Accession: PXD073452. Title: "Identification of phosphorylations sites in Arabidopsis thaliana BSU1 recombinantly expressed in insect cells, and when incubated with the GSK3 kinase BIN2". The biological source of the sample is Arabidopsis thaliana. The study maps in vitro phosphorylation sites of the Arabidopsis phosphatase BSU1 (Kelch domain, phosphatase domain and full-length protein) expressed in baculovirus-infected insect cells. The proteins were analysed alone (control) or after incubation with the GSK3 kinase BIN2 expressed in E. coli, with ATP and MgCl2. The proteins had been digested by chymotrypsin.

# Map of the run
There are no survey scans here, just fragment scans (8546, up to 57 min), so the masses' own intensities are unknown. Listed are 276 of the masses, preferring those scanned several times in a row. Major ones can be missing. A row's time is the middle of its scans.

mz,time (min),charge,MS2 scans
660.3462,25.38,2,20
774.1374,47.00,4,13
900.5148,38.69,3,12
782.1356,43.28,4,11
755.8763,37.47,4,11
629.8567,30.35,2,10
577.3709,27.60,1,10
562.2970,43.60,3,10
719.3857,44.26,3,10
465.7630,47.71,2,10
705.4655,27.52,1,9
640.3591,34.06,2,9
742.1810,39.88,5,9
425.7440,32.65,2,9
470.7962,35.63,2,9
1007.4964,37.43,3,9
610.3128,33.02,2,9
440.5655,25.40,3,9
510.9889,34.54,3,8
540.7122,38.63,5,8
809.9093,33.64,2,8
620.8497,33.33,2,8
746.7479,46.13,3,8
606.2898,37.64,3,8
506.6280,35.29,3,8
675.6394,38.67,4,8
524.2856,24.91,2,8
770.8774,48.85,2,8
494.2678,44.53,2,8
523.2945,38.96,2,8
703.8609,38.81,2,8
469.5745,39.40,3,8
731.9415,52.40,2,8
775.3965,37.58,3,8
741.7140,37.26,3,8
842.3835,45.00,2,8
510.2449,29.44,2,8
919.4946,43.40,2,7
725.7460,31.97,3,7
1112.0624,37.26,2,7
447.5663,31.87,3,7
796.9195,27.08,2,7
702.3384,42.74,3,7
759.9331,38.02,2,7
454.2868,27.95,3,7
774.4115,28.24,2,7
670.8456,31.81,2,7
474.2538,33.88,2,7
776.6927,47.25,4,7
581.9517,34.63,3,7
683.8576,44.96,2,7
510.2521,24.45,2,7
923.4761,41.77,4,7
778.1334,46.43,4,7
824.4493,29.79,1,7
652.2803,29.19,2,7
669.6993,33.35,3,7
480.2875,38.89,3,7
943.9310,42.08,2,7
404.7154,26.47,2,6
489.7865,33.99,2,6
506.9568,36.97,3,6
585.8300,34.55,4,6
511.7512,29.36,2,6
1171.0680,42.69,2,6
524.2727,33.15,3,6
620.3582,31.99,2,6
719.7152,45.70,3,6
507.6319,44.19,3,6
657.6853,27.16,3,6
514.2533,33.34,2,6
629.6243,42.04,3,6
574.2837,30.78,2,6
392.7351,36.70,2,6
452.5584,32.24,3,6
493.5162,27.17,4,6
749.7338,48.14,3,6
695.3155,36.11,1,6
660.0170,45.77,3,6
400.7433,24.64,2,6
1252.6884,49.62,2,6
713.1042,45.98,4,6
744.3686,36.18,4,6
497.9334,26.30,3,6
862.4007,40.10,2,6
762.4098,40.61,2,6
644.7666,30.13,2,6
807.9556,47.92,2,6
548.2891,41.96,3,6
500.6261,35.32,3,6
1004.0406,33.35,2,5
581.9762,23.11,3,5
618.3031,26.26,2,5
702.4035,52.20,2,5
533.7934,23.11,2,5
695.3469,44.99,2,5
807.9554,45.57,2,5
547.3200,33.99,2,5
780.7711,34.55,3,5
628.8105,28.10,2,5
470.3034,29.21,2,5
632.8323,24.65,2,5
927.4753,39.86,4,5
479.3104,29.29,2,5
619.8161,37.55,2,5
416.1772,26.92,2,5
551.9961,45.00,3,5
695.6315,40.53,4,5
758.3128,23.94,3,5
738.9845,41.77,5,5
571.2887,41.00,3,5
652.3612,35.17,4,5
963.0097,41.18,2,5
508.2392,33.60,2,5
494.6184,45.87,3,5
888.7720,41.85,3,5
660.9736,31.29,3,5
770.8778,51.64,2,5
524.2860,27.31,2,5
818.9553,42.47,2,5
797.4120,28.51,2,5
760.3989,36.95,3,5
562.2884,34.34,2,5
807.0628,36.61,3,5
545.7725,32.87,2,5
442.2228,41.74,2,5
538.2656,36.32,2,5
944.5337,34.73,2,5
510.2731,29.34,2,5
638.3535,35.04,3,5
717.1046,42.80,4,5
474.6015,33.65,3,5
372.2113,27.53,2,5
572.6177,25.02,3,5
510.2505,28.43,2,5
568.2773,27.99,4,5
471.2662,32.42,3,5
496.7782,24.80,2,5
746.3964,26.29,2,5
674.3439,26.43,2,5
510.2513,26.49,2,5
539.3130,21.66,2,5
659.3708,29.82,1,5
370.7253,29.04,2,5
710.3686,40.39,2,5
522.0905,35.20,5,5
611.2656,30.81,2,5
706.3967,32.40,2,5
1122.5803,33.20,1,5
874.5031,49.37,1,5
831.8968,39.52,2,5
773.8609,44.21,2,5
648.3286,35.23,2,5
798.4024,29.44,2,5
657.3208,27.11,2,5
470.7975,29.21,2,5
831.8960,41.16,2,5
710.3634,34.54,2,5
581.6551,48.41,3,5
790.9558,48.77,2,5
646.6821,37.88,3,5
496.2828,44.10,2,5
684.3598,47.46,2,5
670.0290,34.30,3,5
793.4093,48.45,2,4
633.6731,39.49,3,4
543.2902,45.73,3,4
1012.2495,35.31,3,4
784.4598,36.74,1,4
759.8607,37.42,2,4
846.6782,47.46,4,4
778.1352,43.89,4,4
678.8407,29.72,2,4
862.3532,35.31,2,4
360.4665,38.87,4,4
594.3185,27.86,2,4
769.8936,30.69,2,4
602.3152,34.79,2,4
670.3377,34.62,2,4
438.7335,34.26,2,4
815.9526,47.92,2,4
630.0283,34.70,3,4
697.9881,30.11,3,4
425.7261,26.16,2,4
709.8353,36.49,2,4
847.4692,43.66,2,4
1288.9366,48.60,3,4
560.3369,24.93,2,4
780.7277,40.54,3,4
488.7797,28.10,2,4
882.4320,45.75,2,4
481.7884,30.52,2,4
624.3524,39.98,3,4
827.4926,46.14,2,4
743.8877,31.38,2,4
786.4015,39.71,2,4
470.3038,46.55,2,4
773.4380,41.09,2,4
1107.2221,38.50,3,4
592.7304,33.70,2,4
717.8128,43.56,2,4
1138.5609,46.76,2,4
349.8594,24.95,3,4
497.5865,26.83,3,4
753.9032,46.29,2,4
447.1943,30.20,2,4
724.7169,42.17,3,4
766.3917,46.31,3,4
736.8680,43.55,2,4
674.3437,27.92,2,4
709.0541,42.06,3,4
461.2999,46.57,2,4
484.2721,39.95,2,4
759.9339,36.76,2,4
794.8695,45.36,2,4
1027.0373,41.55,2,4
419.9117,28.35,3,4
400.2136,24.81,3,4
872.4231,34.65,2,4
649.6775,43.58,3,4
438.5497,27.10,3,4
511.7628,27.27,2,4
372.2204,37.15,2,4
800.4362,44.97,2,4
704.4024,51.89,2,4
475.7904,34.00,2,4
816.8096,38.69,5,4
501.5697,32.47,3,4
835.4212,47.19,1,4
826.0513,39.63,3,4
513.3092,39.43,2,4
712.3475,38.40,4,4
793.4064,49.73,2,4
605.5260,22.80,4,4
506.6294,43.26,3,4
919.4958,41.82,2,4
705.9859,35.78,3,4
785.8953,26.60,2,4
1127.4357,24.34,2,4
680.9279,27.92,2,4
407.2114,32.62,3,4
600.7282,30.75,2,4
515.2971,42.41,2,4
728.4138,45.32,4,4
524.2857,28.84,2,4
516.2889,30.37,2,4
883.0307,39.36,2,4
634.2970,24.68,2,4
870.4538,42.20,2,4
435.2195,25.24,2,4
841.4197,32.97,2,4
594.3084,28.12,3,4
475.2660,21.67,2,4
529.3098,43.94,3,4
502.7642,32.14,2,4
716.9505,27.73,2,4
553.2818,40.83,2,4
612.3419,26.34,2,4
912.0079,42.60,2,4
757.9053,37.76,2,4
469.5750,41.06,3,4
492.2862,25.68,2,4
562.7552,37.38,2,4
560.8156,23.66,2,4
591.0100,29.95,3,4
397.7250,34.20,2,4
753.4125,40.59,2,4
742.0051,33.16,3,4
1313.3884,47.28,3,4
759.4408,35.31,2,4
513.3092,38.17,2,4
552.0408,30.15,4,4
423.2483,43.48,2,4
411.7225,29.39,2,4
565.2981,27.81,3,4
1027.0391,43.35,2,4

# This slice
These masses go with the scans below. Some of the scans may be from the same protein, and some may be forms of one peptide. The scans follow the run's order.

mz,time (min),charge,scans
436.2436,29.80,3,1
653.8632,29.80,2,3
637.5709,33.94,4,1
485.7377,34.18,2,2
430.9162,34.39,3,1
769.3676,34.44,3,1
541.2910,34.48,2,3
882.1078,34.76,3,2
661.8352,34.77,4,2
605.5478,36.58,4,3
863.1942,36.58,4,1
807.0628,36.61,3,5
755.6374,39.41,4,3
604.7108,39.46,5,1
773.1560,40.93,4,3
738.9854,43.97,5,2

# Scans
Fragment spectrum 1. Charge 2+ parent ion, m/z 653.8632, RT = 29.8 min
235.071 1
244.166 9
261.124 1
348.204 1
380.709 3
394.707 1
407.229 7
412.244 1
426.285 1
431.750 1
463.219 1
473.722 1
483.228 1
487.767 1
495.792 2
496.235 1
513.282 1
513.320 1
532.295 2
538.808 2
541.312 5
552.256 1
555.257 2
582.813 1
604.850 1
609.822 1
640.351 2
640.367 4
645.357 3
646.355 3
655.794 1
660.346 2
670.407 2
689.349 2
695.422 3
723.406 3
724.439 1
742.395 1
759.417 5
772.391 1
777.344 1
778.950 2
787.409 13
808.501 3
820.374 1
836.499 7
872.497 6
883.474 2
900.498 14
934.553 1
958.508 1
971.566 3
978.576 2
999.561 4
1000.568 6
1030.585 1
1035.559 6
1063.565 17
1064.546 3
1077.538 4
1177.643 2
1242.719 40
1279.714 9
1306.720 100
Ions assigned: y2 (244.166), y3 (407.229), b4 (426.285), b5 (541.312), precursor-17^2 (645.357), a7 (759.417), b7 (787.409), b8-64 (836.499), b8-17 (883.474), b8 (900.498), b9-64 (999.561), b9-64 13C (1000.568), b9 (1063.565), y9-17 (1077.538), precursor (1306.720)
Best candidate: VIGRDM(+15.99)VIYPK
Conf.: 0.99

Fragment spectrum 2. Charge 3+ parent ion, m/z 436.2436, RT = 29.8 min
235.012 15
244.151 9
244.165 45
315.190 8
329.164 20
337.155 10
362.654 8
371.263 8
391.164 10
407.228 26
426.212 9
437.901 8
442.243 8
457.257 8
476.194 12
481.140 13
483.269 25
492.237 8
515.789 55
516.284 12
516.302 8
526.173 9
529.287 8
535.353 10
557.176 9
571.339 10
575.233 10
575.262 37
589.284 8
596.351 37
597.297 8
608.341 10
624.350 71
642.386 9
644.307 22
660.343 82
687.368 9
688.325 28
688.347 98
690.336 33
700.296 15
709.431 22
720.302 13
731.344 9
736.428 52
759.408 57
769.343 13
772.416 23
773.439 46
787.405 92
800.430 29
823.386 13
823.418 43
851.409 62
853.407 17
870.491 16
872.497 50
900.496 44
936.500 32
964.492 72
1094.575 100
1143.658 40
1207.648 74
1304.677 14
Same neutral mass as scan 1, in a different charge state and at about the same time. Recurring here: that scan's b7, b8, y2 and y3.
Ions assigned: y2 (244.165), y3 (407.228), b8-17^2 (442.243), int. GRDM(+15.99) (476.194), b6-64 (624.350), b6 (688.347), b7 (787.405), a8 (872.497), b8 (900.496), y9 (1094.575), y10-64 (1143.658), y10 (1207.648)
Best candidate: VIGRDM(+15.99)VIYPK
Conf.: 0.99

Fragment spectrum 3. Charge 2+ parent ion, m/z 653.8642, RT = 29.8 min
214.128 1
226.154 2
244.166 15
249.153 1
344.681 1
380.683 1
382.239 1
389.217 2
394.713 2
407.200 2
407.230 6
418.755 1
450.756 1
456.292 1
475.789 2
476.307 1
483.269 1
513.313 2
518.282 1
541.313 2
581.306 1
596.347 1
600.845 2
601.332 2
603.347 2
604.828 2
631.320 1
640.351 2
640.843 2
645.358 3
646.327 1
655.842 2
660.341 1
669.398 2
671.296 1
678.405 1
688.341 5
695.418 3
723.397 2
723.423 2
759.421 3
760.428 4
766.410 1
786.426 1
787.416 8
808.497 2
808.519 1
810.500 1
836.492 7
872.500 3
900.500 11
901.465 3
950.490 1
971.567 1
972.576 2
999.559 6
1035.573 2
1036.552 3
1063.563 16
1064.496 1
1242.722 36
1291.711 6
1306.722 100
The same precursor as scan 1 and at about the same time. The peaks in common include that scan's b5, b7, b8, b9, y2 and y3.
Ions assigned: y2-18 (226.154), y2 (244.166), b6^2 (344.681), y3-18 (389.217), y3 (407.230), b8^2 (450.756), a5 (513.313), b5 (541.313), precursor-17^2 (645.358), b6 (688.341), a7 (759.421), y6 (766.410), b7 (787.416), a8 (872.500), b8 (900.500), b9-64 (999.559), a9 (1035.573), b9 (1063.563), precursor (1306.722)
Best candidate: VIGRDM(+15.99)VIYPK
Conf.: 0.99

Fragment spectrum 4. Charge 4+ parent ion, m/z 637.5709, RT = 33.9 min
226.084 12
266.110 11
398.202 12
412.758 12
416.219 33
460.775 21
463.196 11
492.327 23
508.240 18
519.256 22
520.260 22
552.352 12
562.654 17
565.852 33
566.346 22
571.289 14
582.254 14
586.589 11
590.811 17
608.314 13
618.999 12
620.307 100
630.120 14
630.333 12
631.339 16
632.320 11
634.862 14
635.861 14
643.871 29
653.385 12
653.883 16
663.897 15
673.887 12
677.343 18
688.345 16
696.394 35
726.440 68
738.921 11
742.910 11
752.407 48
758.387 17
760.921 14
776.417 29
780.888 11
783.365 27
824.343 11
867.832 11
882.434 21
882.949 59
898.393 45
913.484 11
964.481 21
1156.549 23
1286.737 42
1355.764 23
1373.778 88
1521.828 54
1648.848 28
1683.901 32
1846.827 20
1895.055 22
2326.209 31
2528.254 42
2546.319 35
Ions assigned: b8^2 (460.775), b4 (492.327), int. YTDK (508.240), y4 (519.256), b10^2 (565.852), y5 (620.307), b12-18^2 (643.871), b13^2 (696.394), b6 (726.440), b14-17^2 (752.407), b14^2 (760.921), y6 (783.365), b16^2 (882.949), y7 (898.393), b17^2 (964.481), b12-18 (1286.737), b13-18 (1373.778)
Best candidate: KLIHPHPPPISSSEEDYTDKAW
Conf.: 0.90

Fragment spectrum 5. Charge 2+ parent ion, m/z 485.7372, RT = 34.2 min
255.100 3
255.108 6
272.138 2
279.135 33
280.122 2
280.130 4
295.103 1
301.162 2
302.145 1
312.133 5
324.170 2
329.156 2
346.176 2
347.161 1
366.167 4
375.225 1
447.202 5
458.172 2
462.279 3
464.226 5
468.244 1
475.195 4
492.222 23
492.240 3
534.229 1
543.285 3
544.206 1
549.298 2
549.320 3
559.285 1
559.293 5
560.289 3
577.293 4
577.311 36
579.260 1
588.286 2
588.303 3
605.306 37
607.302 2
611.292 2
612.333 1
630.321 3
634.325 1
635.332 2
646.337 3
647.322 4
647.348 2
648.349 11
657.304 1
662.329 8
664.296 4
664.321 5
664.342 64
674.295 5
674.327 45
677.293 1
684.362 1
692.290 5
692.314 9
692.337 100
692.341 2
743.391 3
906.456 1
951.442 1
Ions assigned: b2-17 (255.108), b2 (272.138), y2 (279.135), a3 (301.162), b3-17 (312.133), b3 (329.156), y3 (366.167), a4 (464.226), b4-17 (475.195), b4 (492.222), a5 (577.311), b5 (605.306), a6 (664.342), b6-18 (674.327), b6 (692.337)
Best candidate: DRGYISPY
Conf.: 0.99

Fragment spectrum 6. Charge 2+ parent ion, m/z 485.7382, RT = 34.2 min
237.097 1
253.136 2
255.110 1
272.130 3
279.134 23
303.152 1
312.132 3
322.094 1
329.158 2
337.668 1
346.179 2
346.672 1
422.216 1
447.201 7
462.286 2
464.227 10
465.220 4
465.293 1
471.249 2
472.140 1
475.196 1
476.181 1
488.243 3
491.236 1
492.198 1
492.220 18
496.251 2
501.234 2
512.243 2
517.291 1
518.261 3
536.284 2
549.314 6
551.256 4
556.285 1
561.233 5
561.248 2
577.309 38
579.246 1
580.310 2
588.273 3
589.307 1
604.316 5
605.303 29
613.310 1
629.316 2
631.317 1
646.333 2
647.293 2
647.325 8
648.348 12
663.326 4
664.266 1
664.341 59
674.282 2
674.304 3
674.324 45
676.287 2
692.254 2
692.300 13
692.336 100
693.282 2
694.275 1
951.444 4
Same precursor as scan 5 and at about the same time. Shared peaks include scan 5's b3, b4, b5, b6 and y2.
Ions assigned: b2-17 (255.110), y2 (279.134), b5^2 (303.152), b3-17 (312.132), b3 (329.158), b6-18^2 (337.668), b6^2 (346.672), a4 (464.227), b4-17 (475.196), b4 (492.220), a5 (577.309), b5-17 (588.273), b5 (605.303), a6 (664.341), b6-18 (674.324), b6 (692.336)
Best candidate: DRGYISPY
Conf.: 0.99

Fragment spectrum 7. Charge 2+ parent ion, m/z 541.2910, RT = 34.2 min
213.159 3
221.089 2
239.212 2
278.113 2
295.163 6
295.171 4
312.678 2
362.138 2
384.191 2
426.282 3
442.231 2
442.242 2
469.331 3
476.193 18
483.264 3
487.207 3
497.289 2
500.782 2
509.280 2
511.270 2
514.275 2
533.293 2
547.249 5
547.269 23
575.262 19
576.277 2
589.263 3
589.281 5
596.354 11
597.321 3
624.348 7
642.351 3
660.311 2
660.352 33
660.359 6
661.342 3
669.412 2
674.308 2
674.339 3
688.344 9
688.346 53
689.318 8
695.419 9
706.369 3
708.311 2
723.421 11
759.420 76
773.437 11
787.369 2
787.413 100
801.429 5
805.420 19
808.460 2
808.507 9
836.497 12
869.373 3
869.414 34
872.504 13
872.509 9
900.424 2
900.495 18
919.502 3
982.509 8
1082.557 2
Relative to scan 2, this peptide measures about 225.14 Da lighter. Shared peaks include scan 2's b6, b7 and b8. Shifted by that mass: that scan's y9 to 869.414 (y7 here), y10 to 982.509 (y8 here).
Ions assigned: b2 (213.159), y2 (295.163), int. DM(+15.99)V (362.138), b4 (426.282), b8-17^2 (442.242), int. GRDM(+15.99) (476.193), b6-64 (624.348), a6 (660.352), b6 (688.344), a7 (759.420), b7 (787.413), y7-64 (805.420), b8-64 (836.497), y7 (869.414), a8 (872.504), b8 (900.495), y8 (982.509)
Best candidate: VIGRDM(+15.99)VIY
Conf.: 0.99

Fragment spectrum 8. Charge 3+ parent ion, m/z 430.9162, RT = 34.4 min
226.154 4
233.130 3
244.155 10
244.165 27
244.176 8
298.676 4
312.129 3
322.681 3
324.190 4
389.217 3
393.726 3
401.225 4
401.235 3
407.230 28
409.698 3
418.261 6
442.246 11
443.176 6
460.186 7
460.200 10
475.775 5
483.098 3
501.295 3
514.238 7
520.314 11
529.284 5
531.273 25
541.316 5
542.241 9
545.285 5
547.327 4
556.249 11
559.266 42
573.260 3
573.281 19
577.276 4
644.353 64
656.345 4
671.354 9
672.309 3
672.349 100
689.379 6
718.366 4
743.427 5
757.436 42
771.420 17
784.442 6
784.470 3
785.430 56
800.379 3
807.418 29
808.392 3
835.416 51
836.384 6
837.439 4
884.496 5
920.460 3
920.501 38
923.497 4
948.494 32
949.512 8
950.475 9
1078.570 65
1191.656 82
Compared with scan 2, the neutral mass is about 15.98 Da lighter. The peaks in common include scan 2's y2 and y3. Shifted by that mass: that scan's b6 to 672.349, b7 to 771.420, b8 to 884.496, y9 to 1078.570, y10 to 1191.656.
Ions assigned: y2-18 (226.154), y2 (244.165), y3-18 (389.217), y3 (407.230), int. GRDM (460.200), y4 (520.314), y9-17^2 (531.273), b5 (541.316), a6 (644.353), b6 (672.349), a7 (743.427), b7 (771.420), b8 (884.496), y9 (1078.570), y10 (1191.656)
Best candidate: VIGRDMVIYPK
Conf.: 0.99

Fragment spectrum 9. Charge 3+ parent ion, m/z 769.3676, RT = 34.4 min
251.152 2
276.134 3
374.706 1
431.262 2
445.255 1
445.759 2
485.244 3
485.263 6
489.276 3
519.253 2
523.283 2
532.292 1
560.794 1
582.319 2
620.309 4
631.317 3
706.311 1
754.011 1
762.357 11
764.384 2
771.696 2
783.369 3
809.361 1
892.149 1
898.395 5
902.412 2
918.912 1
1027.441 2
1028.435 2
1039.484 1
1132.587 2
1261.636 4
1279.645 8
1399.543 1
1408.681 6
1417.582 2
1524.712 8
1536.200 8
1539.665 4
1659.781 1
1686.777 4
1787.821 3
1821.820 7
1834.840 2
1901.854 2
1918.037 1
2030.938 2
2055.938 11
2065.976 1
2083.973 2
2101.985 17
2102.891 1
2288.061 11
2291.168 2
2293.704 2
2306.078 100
Against scan 4, the neutral mass is about 241.17 Da lighter. The peaks in common include scan 4's y4, y5, y6 and y7. Moved by the same mass, divided by the ion's charge: that scan's b4 to 251.152 (b2 here), b6 to 485.263 (b4 here), b10^2 to 445.255 (b8^2 here), b16^2 to 762.357 (b14^2 here).
Ions assigned: b2 (251.152), y2 (276.134), b8^2 (445.255), b4 (485.263), y4 (519.253), b10-18^2 (523.283), b10^2 (532.292), b5 (582.319), y5 (620.309), b12-18^2 (631.317), b14^2 (762.357), y6 (783.369), y7 (898.395), y16-18^2 (902.412), y8 (1027.441), y8 13C (1028.435), b11-18 (1132.587), b12-18 (1261.636), b12 (1279.645), y12-18 (1399.543), b13 (1408.681), y12 (1417.582), b15 (1686.777), b16 (1787.821), y16 (1821.820), b18 (2030.938), y18 (2055.938), b19-18 (2083.973), b19 (2101.985), precursor (2306.078)
Best candidate: IHPHPPPISSSEEDYTDKAW
Conf.: 0.99

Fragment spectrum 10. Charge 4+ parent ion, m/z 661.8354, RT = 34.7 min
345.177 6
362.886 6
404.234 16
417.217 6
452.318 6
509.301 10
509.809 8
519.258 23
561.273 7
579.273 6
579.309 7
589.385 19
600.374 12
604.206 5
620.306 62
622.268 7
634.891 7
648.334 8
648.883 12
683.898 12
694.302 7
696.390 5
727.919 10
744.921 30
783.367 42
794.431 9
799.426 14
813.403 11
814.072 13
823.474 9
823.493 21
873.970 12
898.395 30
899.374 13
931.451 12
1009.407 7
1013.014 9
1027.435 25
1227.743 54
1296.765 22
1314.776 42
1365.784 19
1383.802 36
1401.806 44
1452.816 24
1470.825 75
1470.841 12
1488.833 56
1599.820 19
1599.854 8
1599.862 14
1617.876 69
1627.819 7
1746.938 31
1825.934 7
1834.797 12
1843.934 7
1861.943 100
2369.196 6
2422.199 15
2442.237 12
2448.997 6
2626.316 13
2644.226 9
Compared with scan 4, this peptide measures about 97.06 Da heavier. Recurring here: that scan's y4, y5, y6 and y7. Shifted by that mass, divided by the ion's charge: that scan's b4 to 589.385 (b5 here), b6 to 823.493 (b7 here), b8^2 to 509.301 (b9^2 here), b13^2 to 744.921 (b14^2 here), b17^2 to 1013.014 (b18^2 here).
Ions assigned: int. TDK (345.177), y3 (404.234), b4 (452.318), b9^2 (509.301), y4 (519.258), b5 (589.385), y5 (620.306), y10^2 (622.268), b12-18^2 (648.883), b14^2 (744.921), y6 (783.367), b22^3 (814.072), b7 (823.493), b16^2 (873.970), y7 (898.395), y8-18 (1009.407), b18^2 (1013.014), y8 (1027.435), b11 (1227.743), b12-18 (1296.765), b12 (1314.776), b13-18 (1383.802), b13 (1401.806), b14-18 (1470.825), b14 (1488.833), b15-18 (1599.862), b15 (1617.876), b16 (1746.938), b17-18 (1843.934), b17 (1861.943), b21 (2369.196), b22-18 (2422.199)
Best candidate: PKLIHPHPPPISSSEEDYTDKAW
Conf.: 0.99

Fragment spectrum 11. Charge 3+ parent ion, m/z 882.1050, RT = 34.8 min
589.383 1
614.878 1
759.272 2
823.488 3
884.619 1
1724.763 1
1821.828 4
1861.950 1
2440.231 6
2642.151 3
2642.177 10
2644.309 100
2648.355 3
Same neutral mass as scan 10, at another charge and at about the same time. Recurring here: scan 10's b5, b7 and b17.
Ions assigned: b5 (589.383), b7 (823.488), y15 (1724.763), y16 (1821.828), b17 (1861.950), b22 (2440.231), precursor (2644.309)
Best candidate: PKLIHPHPPPISSSEEDYTDKAW
Conf.: 0.60

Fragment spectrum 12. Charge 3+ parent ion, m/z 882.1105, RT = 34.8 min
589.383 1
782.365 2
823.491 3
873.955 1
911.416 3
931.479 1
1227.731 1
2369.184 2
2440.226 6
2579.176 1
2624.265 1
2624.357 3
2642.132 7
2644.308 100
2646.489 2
Same neutral mass as scan 10, at another charge and at about the same time. Recurring here: scan 10's b5, b7, b11, b16^2 and b21.
Ions assigned: b5 (589.383), b7 (823.491), b16^2 (873.955), y16^2 (911.416), b17^2 (931.479), b11 (1227.731), b21 (2369.184), b22 (2440.226), precursor (2644.308)
Best candidate: PKLIHPHPPPISSSEEDYTDKAW
Conf.: 0.90

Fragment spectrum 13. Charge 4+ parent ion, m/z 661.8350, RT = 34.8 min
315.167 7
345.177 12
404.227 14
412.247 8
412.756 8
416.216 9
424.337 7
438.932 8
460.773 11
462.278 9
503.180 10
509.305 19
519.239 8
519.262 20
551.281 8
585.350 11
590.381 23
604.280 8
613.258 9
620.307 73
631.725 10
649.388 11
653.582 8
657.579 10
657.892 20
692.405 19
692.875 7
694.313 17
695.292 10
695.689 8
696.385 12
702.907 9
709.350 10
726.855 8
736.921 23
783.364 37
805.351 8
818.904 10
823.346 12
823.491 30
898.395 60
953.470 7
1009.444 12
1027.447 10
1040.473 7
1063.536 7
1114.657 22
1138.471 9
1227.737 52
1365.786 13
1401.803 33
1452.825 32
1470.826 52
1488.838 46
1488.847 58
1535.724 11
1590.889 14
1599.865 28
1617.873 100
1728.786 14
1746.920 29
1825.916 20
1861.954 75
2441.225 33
The same precursor as scan 10 and at about the same time. Recurring here: scan 10's b16, b17, y3, y4, y5, y6, y7 and y8.
Ions assigned: int. DKA (315.167), int. TDK (345.177), y3 (404.227), b7^2 (412.247), int. TDKA (416.216), b12^3 (438.932), b8^2 (460.773), b9^2 (509.305), y4 (519.262), y10-18^2 (613.258), y5 (620.307), precursor-17^4 (657.579), b12^2 (657.892), b13-18^2 (692.405), b19^3 (709.350), y6 (783.364), y14-18^2 (805.351), b7 (823.491), y7 (898.395), y8-18 (1009.444), y8 (1027.447), b19^2 (1063.536), b10 (1114.657), y9-18 (1138.471), b11 (1227.737), b13 (1401.803), b14-18 (1470.826), b14 (1488.838), b15-18 (1599.865), b15 (1617.873), b16 (1746.920), b17 (1861.954)
Best candidate: PKLIHPHPPPISSSEEDYTDKAW
Conf.: 0.99

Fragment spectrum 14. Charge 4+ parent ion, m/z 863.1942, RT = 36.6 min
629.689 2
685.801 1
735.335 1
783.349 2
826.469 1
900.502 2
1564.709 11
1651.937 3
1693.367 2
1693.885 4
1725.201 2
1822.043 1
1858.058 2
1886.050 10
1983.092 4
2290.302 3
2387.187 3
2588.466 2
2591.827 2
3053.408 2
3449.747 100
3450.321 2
Ions assigned: y12^2 (685.801), b14^2 (826.469), b8 (900.502), y14 (1564.709), b14 (1651.937), b16-64 (1822.043), a16 (1858.058), b16 (1886.050), b17 (1983.092), b20 (2290.302), y21 (2387.187), precursor (3449.747)
Best candidate: VIGRDM(+15.99)VIYPKLIHPHPPPISSSEEDYTDK
Conf.: 0.60

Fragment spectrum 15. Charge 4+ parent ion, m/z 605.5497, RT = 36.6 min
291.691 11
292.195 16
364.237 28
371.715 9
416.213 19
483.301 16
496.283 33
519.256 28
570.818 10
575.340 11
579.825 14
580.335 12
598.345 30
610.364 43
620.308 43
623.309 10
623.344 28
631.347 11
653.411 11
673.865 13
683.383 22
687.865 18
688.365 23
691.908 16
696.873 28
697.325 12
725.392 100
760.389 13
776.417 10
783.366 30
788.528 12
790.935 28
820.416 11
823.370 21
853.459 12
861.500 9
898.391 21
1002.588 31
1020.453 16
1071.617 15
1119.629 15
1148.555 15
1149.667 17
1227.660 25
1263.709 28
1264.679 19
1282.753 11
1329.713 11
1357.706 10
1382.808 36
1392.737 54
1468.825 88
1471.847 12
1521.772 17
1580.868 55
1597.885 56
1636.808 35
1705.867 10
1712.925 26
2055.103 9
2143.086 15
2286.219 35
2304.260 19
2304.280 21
Against scan 9, the neutral mass is about 113.09 Da heavier. Shared peaks include that scan's y4, y5, y6 and y7. Shifted by that mass: that scan's b2 to 364.237 (b3 here), b4 to 598.345 (b5 here), b12 to 1392.737 (b13 here), b13 to 1521.772 (b14 here).
Ions assigned: b3 (364.237), int. TDKA (416.213), y4 (519.256), b11-18^2 (579.825), b5-18 (580.335), b5 (598.345), y5 (620.308), b12-18^2 (623.344), b13-18^2 (687.865), b13-18^2 13C (688.365), b13^2 (696.873), y6 (783.366), y7 (898.391), b9 (1002.588), b10-18 (1071.617), b12 (1263.709), b13 (1392.737), b14 (1521.772), b15 (1636.808)
Best candidate: LIHPHPPPISSSEEDYTDKAW
Conf.: 0.90

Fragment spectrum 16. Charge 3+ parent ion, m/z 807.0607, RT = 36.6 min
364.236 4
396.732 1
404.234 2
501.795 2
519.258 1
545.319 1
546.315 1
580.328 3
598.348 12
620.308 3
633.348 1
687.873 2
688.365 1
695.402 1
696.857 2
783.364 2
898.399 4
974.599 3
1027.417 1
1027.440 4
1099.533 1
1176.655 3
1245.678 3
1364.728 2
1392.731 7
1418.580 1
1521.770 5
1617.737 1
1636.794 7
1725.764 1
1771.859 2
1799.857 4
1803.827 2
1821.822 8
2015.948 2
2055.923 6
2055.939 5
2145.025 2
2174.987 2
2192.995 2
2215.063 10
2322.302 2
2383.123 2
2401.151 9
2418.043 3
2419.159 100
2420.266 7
Same neutral mass as scan 15, at another charge and at about the same time. Shared peaks include that scan's b13, b13^2, b14, b15, y4, y5, y6 and y7.
Ions assigned: b3 (364.236), b7^2 (396.732), y3 (404.234), b9^2 (501.795), y4 (519.258), b10^2 (545.319), b5-18 (580.328), b5 (598.348), y5 (620.308), b13-18^2 (687.873), b6 (695.402), b13^2 (696.857), y6 (783.364), y7 (898.399), y8 (1027.440), b20-17^2 (1099.533), b11 (1176.655), b12-18 (1245.678), a13 (1364.728), b13 (1392.731), b14 (1521.770), b15 (1636.794), a16 (1771.859), b16 (1799.857), y16-18 (1803.827), y16 (1821.822), b18 (2015.948), y18 (2055.923), y19-18 (2174.987), y19 (2192.995), b20 (2215.063), precursor (2419.159)
Best candidate: LIHPHPPPISSSEEDYTDKAW
Conf.: 0.99

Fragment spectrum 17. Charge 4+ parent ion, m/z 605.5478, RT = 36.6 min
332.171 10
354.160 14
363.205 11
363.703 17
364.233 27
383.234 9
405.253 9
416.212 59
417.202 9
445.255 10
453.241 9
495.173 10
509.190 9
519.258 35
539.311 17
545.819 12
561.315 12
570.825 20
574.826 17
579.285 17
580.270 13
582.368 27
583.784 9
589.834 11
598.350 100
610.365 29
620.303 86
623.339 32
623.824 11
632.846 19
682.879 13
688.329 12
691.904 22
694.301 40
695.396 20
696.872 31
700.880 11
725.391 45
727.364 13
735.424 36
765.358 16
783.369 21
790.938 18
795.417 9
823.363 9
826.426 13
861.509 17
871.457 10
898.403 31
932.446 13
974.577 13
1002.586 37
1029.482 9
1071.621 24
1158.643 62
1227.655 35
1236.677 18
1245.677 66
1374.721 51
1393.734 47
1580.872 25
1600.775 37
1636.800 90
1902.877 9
Same neutral mass as scan 16, in a different charge state and at about the same time. Shared peaks include that scan's b5, b6, b13^2, b15, y4, y5, y6 and y7.
Ions assigned: int. PHP (332.171), b3 (364.233), int. PPPI (405.253), int. TDKA (416.212), b8^2 (445.255), int. DYTD (495.173), int. EDYT (509.190), y4 (519.258), b5 (598.350), y5 (620.303), b12-18^2 (623.339), b6 (695.396), b13^2 (696.872), y6-18 (765.358), y6 (783.369), y7 (898.403), b9 (1002.586), b10-18 (1071.621), b11-18 (1158.643), b12-18 (1245.677), b13-18 (1374.721), b15 (1636.800)
Best candidate: LIHPHPPPISSSEEDYTDKAW
Conf.: 0.99

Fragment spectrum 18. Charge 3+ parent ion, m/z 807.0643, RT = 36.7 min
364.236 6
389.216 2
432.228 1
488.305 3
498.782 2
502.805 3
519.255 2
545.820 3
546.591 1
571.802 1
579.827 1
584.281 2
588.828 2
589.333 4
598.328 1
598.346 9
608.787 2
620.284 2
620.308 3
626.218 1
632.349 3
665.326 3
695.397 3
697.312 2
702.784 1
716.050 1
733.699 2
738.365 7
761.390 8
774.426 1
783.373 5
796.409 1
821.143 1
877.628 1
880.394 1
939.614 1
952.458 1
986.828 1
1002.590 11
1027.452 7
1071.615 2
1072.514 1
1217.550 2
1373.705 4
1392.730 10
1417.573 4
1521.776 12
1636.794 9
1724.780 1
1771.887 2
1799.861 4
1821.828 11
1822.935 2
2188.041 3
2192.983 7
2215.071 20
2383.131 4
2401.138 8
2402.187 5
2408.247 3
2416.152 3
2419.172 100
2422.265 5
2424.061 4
The same neutral mass as scan 15, in a different charge state and at about the same time. Shared peaks include that scan's b5, b9, b13, b14, b15, y4, y5 and y6.
Ions assigned: b3 (364.236), y4 (519.255), b11-18^2 (579.827), b11^2 (588.828), b5 (598.346), y5 (620.308), b12^2 (632.349), b6 (695.397), b14^2 (761.390), b7-18 (774.426), y6 (783.373), y7-18 (880.394), b9 (1002.590), y8 (1027.452), b10-18 (1071.615), b19^2 (1072.514), b13 (1392.730), y12 (1417.573), b14 (1521.776), b15 (1636.794), y15 (1724.780), b16 (1799.861), y16 (1821.828), y19 (2192.983), b20 (2215.071), precursor (2419.172)
Best candidate: LIHPHPPPISSSEEDYTDKAW
Conf.: 0.99

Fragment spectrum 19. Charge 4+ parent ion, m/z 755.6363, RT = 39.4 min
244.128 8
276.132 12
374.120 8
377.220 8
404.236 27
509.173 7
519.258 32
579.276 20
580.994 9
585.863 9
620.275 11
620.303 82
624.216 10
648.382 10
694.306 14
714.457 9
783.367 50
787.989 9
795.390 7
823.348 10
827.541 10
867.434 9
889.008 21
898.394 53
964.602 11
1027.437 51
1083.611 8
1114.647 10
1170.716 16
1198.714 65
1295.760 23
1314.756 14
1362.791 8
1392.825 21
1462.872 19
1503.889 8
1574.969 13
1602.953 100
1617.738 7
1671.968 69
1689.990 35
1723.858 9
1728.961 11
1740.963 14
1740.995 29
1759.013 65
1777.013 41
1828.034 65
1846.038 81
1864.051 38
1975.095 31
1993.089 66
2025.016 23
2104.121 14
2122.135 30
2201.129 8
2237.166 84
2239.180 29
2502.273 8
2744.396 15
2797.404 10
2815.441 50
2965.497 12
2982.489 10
Compared with scan 10, the neutral mass is about 375.20 Da heavier. The peaks in common include scan 10's y3, y4, y5, y6, y7 and y8. Shifted by that mass: that scan's b4 to 827.541 (b7 here), b5 to 964.602 (b8 here), b7 to 1198.714 (b10 here), b11 to 1602.953 (b14 here), b12 to 1689.990 (b15 here).
Ions assigned: int. DK (244.128), y2 (276.132), int. EED (374.120), y3 (404.236), y4 (519.258), y5 (620.303), b11^2 (648.382), b6 (714.457), y6 (783.367), b7 (827.541), b16^2 (889.008), y7 (898.394), b8 (964.602), y8 (1027.437), a10 (1170.716), b10 (1198.714), b11 (1295.760), b12 (1392.825), b14 (1602.953), b15-18 (1671.968), b15 (1689.990), b16-18 (1759.013), b16 (1777.013), b17-18 (1846.038), b17 (1864.051), b18-18 (1975.095), b18 (1993.089), b19-18 (2104.121), b19 (2122.135), b20 (2237.166), b24 (2744.396), b25-18 (2797.404), b25 (2815.441)
Best candidate: VIYPKLIHPHPPPISSSEEDYTDKAW
Conf.: 0.99

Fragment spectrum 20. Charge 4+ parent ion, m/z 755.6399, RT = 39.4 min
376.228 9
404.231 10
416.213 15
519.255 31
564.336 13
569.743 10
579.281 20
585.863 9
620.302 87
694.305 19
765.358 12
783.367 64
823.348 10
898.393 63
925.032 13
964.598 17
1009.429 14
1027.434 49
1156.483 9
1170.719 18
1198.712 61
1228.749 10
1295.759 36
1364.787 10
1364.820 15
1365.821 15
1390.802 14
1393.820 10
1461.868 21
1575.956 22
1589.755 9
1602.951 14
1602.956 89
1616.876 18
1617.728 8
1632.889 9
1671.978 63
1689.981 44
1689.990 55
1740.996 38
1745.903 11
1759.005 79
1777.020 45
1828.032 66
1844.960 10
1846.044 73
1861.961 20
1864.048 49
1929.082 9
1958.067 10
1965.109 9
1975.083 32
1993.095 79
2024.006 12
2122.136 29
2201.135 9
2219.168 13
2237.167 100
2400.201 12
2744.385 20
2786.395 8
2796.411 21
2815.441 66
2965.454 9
The same precursor as scan 19 and at about the same time. The peaks in common include that scan's b24, b25, y3, y4, y5, y6, y7 and y8.
Ions assigned: b3 (376.228), y3 (404.231), int. TDKA (416.213), y4 (519.255), y9-18^2 (569.743), y5 (620.302), y6-18 (765.358), y6 (783.367), y7 (898.393), b8 (964.598), y8-18 (1009.429), y8 (1027.434), y9 (1156.483), a10 (1170.719), b10 (1198.712), b11 (1295.759), b14 (1602.951), b15-18 (1671.978), b15 (1689.981), b16-18 (1759.005), b16 (1777.020), b17-18 (1846.044), b17 (1864.048), a18 (1965.109), b18-18 (1975.083), b18 (1993.095), b19 (2122.136), b20-18 (2219.168), b20 (2237.167), b21 (2400.201), b24 (2744.385), b25 (2815.441)
Best candidate: VIYPKLIHPHPPPISSSEEDYTDKAW
Conf.: 0.99

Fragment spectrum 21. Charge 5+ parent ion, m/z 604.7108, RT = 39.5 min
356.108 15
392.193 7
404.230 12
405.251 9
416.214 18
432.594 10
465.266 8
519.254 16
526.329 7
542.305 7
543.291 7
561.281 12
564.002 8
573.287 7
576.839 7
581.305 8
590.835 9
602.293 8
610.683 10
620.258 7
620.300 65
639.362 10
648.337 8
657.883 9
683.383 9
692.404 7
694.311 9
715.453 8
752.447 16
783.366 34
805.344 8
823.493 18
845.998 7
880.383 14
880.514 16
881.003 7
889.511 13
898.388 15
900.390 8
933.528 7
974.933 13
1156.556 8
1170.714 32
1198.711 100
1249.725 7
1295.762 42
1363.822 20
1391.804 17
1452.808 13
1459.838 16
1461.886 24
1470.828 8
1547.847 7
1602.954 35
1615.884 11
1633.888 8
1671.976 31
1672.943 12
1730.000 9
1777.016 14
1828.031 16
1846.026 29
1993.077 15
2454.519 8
The same neutral mass as scan 19, in a different charge state and at about the same time. Recurring here: scan 19's b14, b16, b18, y3, y4, y5, y6 and y7.
Ions assigned: y6^2 (392.193), y3 (404.230), int. PPPI (405.251), int. TDKA (416.214), b11^3 (432.594), y4 (519.254), b15^3 (564.002), y5-18 (602.293), y5 (620.300), int. PHPPPI (639.362), y6 (783.366), y14-18^2 (805.344), y7-18 (880.383), b16-17^2 (880.514), y7 (898.388), a10 (1170.714), b10 (1198.711), b11 (1295.762), b14 (1602.954), b15-18 (1671.976), b15-17 (1672.943), b16 (1777.016), b17-18 (1846.026), b18 (1993.077)
Best candidate: VIYPKLIHPHPPPISSSEEDYTDKAW
Conf.: 0.90

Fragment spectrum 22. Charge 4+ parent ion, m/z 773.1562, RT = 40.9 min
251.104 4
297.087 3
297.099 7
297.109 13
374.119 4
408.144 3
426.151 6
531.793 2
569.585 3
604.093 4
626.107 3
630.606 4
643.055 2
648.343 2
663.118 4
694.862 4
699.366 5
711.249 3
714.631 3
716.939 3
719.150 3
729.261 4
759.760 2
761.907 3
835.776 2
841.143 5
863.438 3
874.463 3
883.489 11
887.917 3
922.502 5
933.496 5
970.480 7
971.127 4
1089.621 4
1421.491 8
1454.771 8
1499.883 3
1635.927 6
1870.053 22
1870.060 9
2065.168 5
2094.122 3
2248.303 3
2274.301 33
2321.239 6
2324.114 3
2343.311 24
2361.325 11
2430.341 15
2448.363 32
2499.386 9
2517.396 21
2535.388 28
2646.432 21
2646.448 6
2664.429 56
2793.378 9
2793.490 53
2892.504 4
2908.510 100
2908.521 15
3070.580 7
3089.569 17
Ions assigned: y2 (297.109), int. EED (374.119), y3-18 (408.144), y3 (426.151), y6-18 (711.249), y6 (729.261), b26^2 (1454.771), b14 (1635.927), b16 (1870.053), b20 (2274.301), b21-18 (2343.311), b21 (2361.325), b22-18 (2430.341), b22 (2448.363), b23-18 (2517.396), b23 (2535.388), b24-18 (2646.432), b24 (2664.429), b25 (2793.490), b26 (2908.510), precursor (3089.569)
Best candidate: VIGRDMVIYPKLIHPHPPPISSSEEDY
Conf.: 0.90

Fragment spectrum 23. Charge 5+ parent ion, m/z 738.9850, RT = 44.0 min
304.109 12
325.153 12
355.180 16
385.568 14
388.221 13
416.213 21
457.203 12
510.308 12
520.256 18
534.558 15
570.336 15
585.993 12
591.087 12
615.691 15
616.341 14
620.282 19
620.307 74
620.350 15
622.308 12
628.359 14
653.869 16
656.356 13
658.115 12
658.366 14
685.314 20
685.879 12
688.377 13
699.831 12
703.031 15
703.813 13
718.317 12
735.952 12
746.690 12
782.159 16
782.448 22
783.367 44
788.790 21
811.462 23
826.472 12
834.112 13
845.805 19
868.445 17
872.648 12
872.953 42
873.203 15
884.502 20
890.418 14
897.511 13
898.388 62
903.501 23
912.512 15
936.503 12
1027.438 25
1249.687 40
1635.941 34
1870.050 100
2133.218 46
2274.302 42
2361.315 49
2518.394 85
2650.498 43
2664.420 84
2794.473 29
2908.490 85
Compared with scan 22, this peptide measures about 601.29 Da heavier. Shared peaks include scan 22's b14, b16, b20, b21, b24 and b26. Moved by the same mass: that scan's y2 to 898.388 (y7 here), y3 to 1027.438 (y8 here).
Ions assigned: int. TDKA (416.213), y5 (620.307), b11-17^2 (628.359), y6 (783.367), b23^3 (845.805), b8 (884.502), y7 (898.388), y8 (1027.438), b14 (1635.941), b16 (1870.050), b20 (2274.302), b21 (2361.315), b23-17 (2518.394), b24 (2664.420), b26 (2908.490)
Best candidate: VIGRDMVIYPKLIHPHPPPISSSEEDYTDKAW
Conf.: 0.90

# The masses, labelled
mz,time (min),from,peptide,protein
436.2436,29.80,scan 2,VIGRDM(+15.99)VIYPK,BSU1
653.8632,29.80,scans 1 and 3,VIGRDM(+15.99)VIYPK,BSU1
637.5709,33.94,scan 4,KLIHPHPPPISSSEEDYTDKAW,BSU1
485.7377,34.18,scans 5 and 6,DRGYISPY,CPN60B1 (or a close relative)
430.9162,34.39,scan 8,VIGRDMVIYPK,BSU1
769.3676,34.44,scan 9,IHPHPPPISSSEEDYTDKAW,BSU1
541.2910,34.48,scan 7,VIGRDM(+15.99)VIY,BSU1
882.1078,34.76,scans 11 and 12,PKLIHPHPPPISSSEEDYTDKAW,BSU1
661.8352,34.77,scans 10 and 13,PKLIHPHPPPISSSEEDYTDKAW,BSU1
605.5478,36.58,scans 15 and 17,LIHPHPPPISSSEEDYTDKAW,BSU1
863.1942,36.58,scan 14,VIGRDM(+15.99)VIYPKLIHPHPPPISSSEEDYTDK (uncertain),"BSU1, if the peptide is right"
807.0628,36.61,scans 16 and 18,LIHPHPPPISSSEEDYTDKAW,BSU1
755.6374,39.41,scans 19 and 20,VIYPKLIHPHPPPISSSEEDYTDKAW,BSU1
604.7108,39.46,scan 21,VIYPKLIHPHPPPISSSEEDYTDKAW,BSU1
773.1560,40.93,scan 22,VIGRDMVIYPKLIHPHPPPISSSEEDY,BSU1
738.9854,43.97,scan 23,VIGRDMVIYPKLIHPHPPPISSSEEDYTDKAW,BSU1

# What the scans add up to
- Scans 1, 2, 3, 4, 7, 8, 9, 10, 12, 13, 15, 16, 17, 18, 19, 20, 21, 22 and 23: 9 peptides of Serine/threonine-protein phosphatase BSU1 (BSU1, Q9LR78). These scans cover residues 743-774 of its 793 residues. Scans 11 and 14 may belong here too.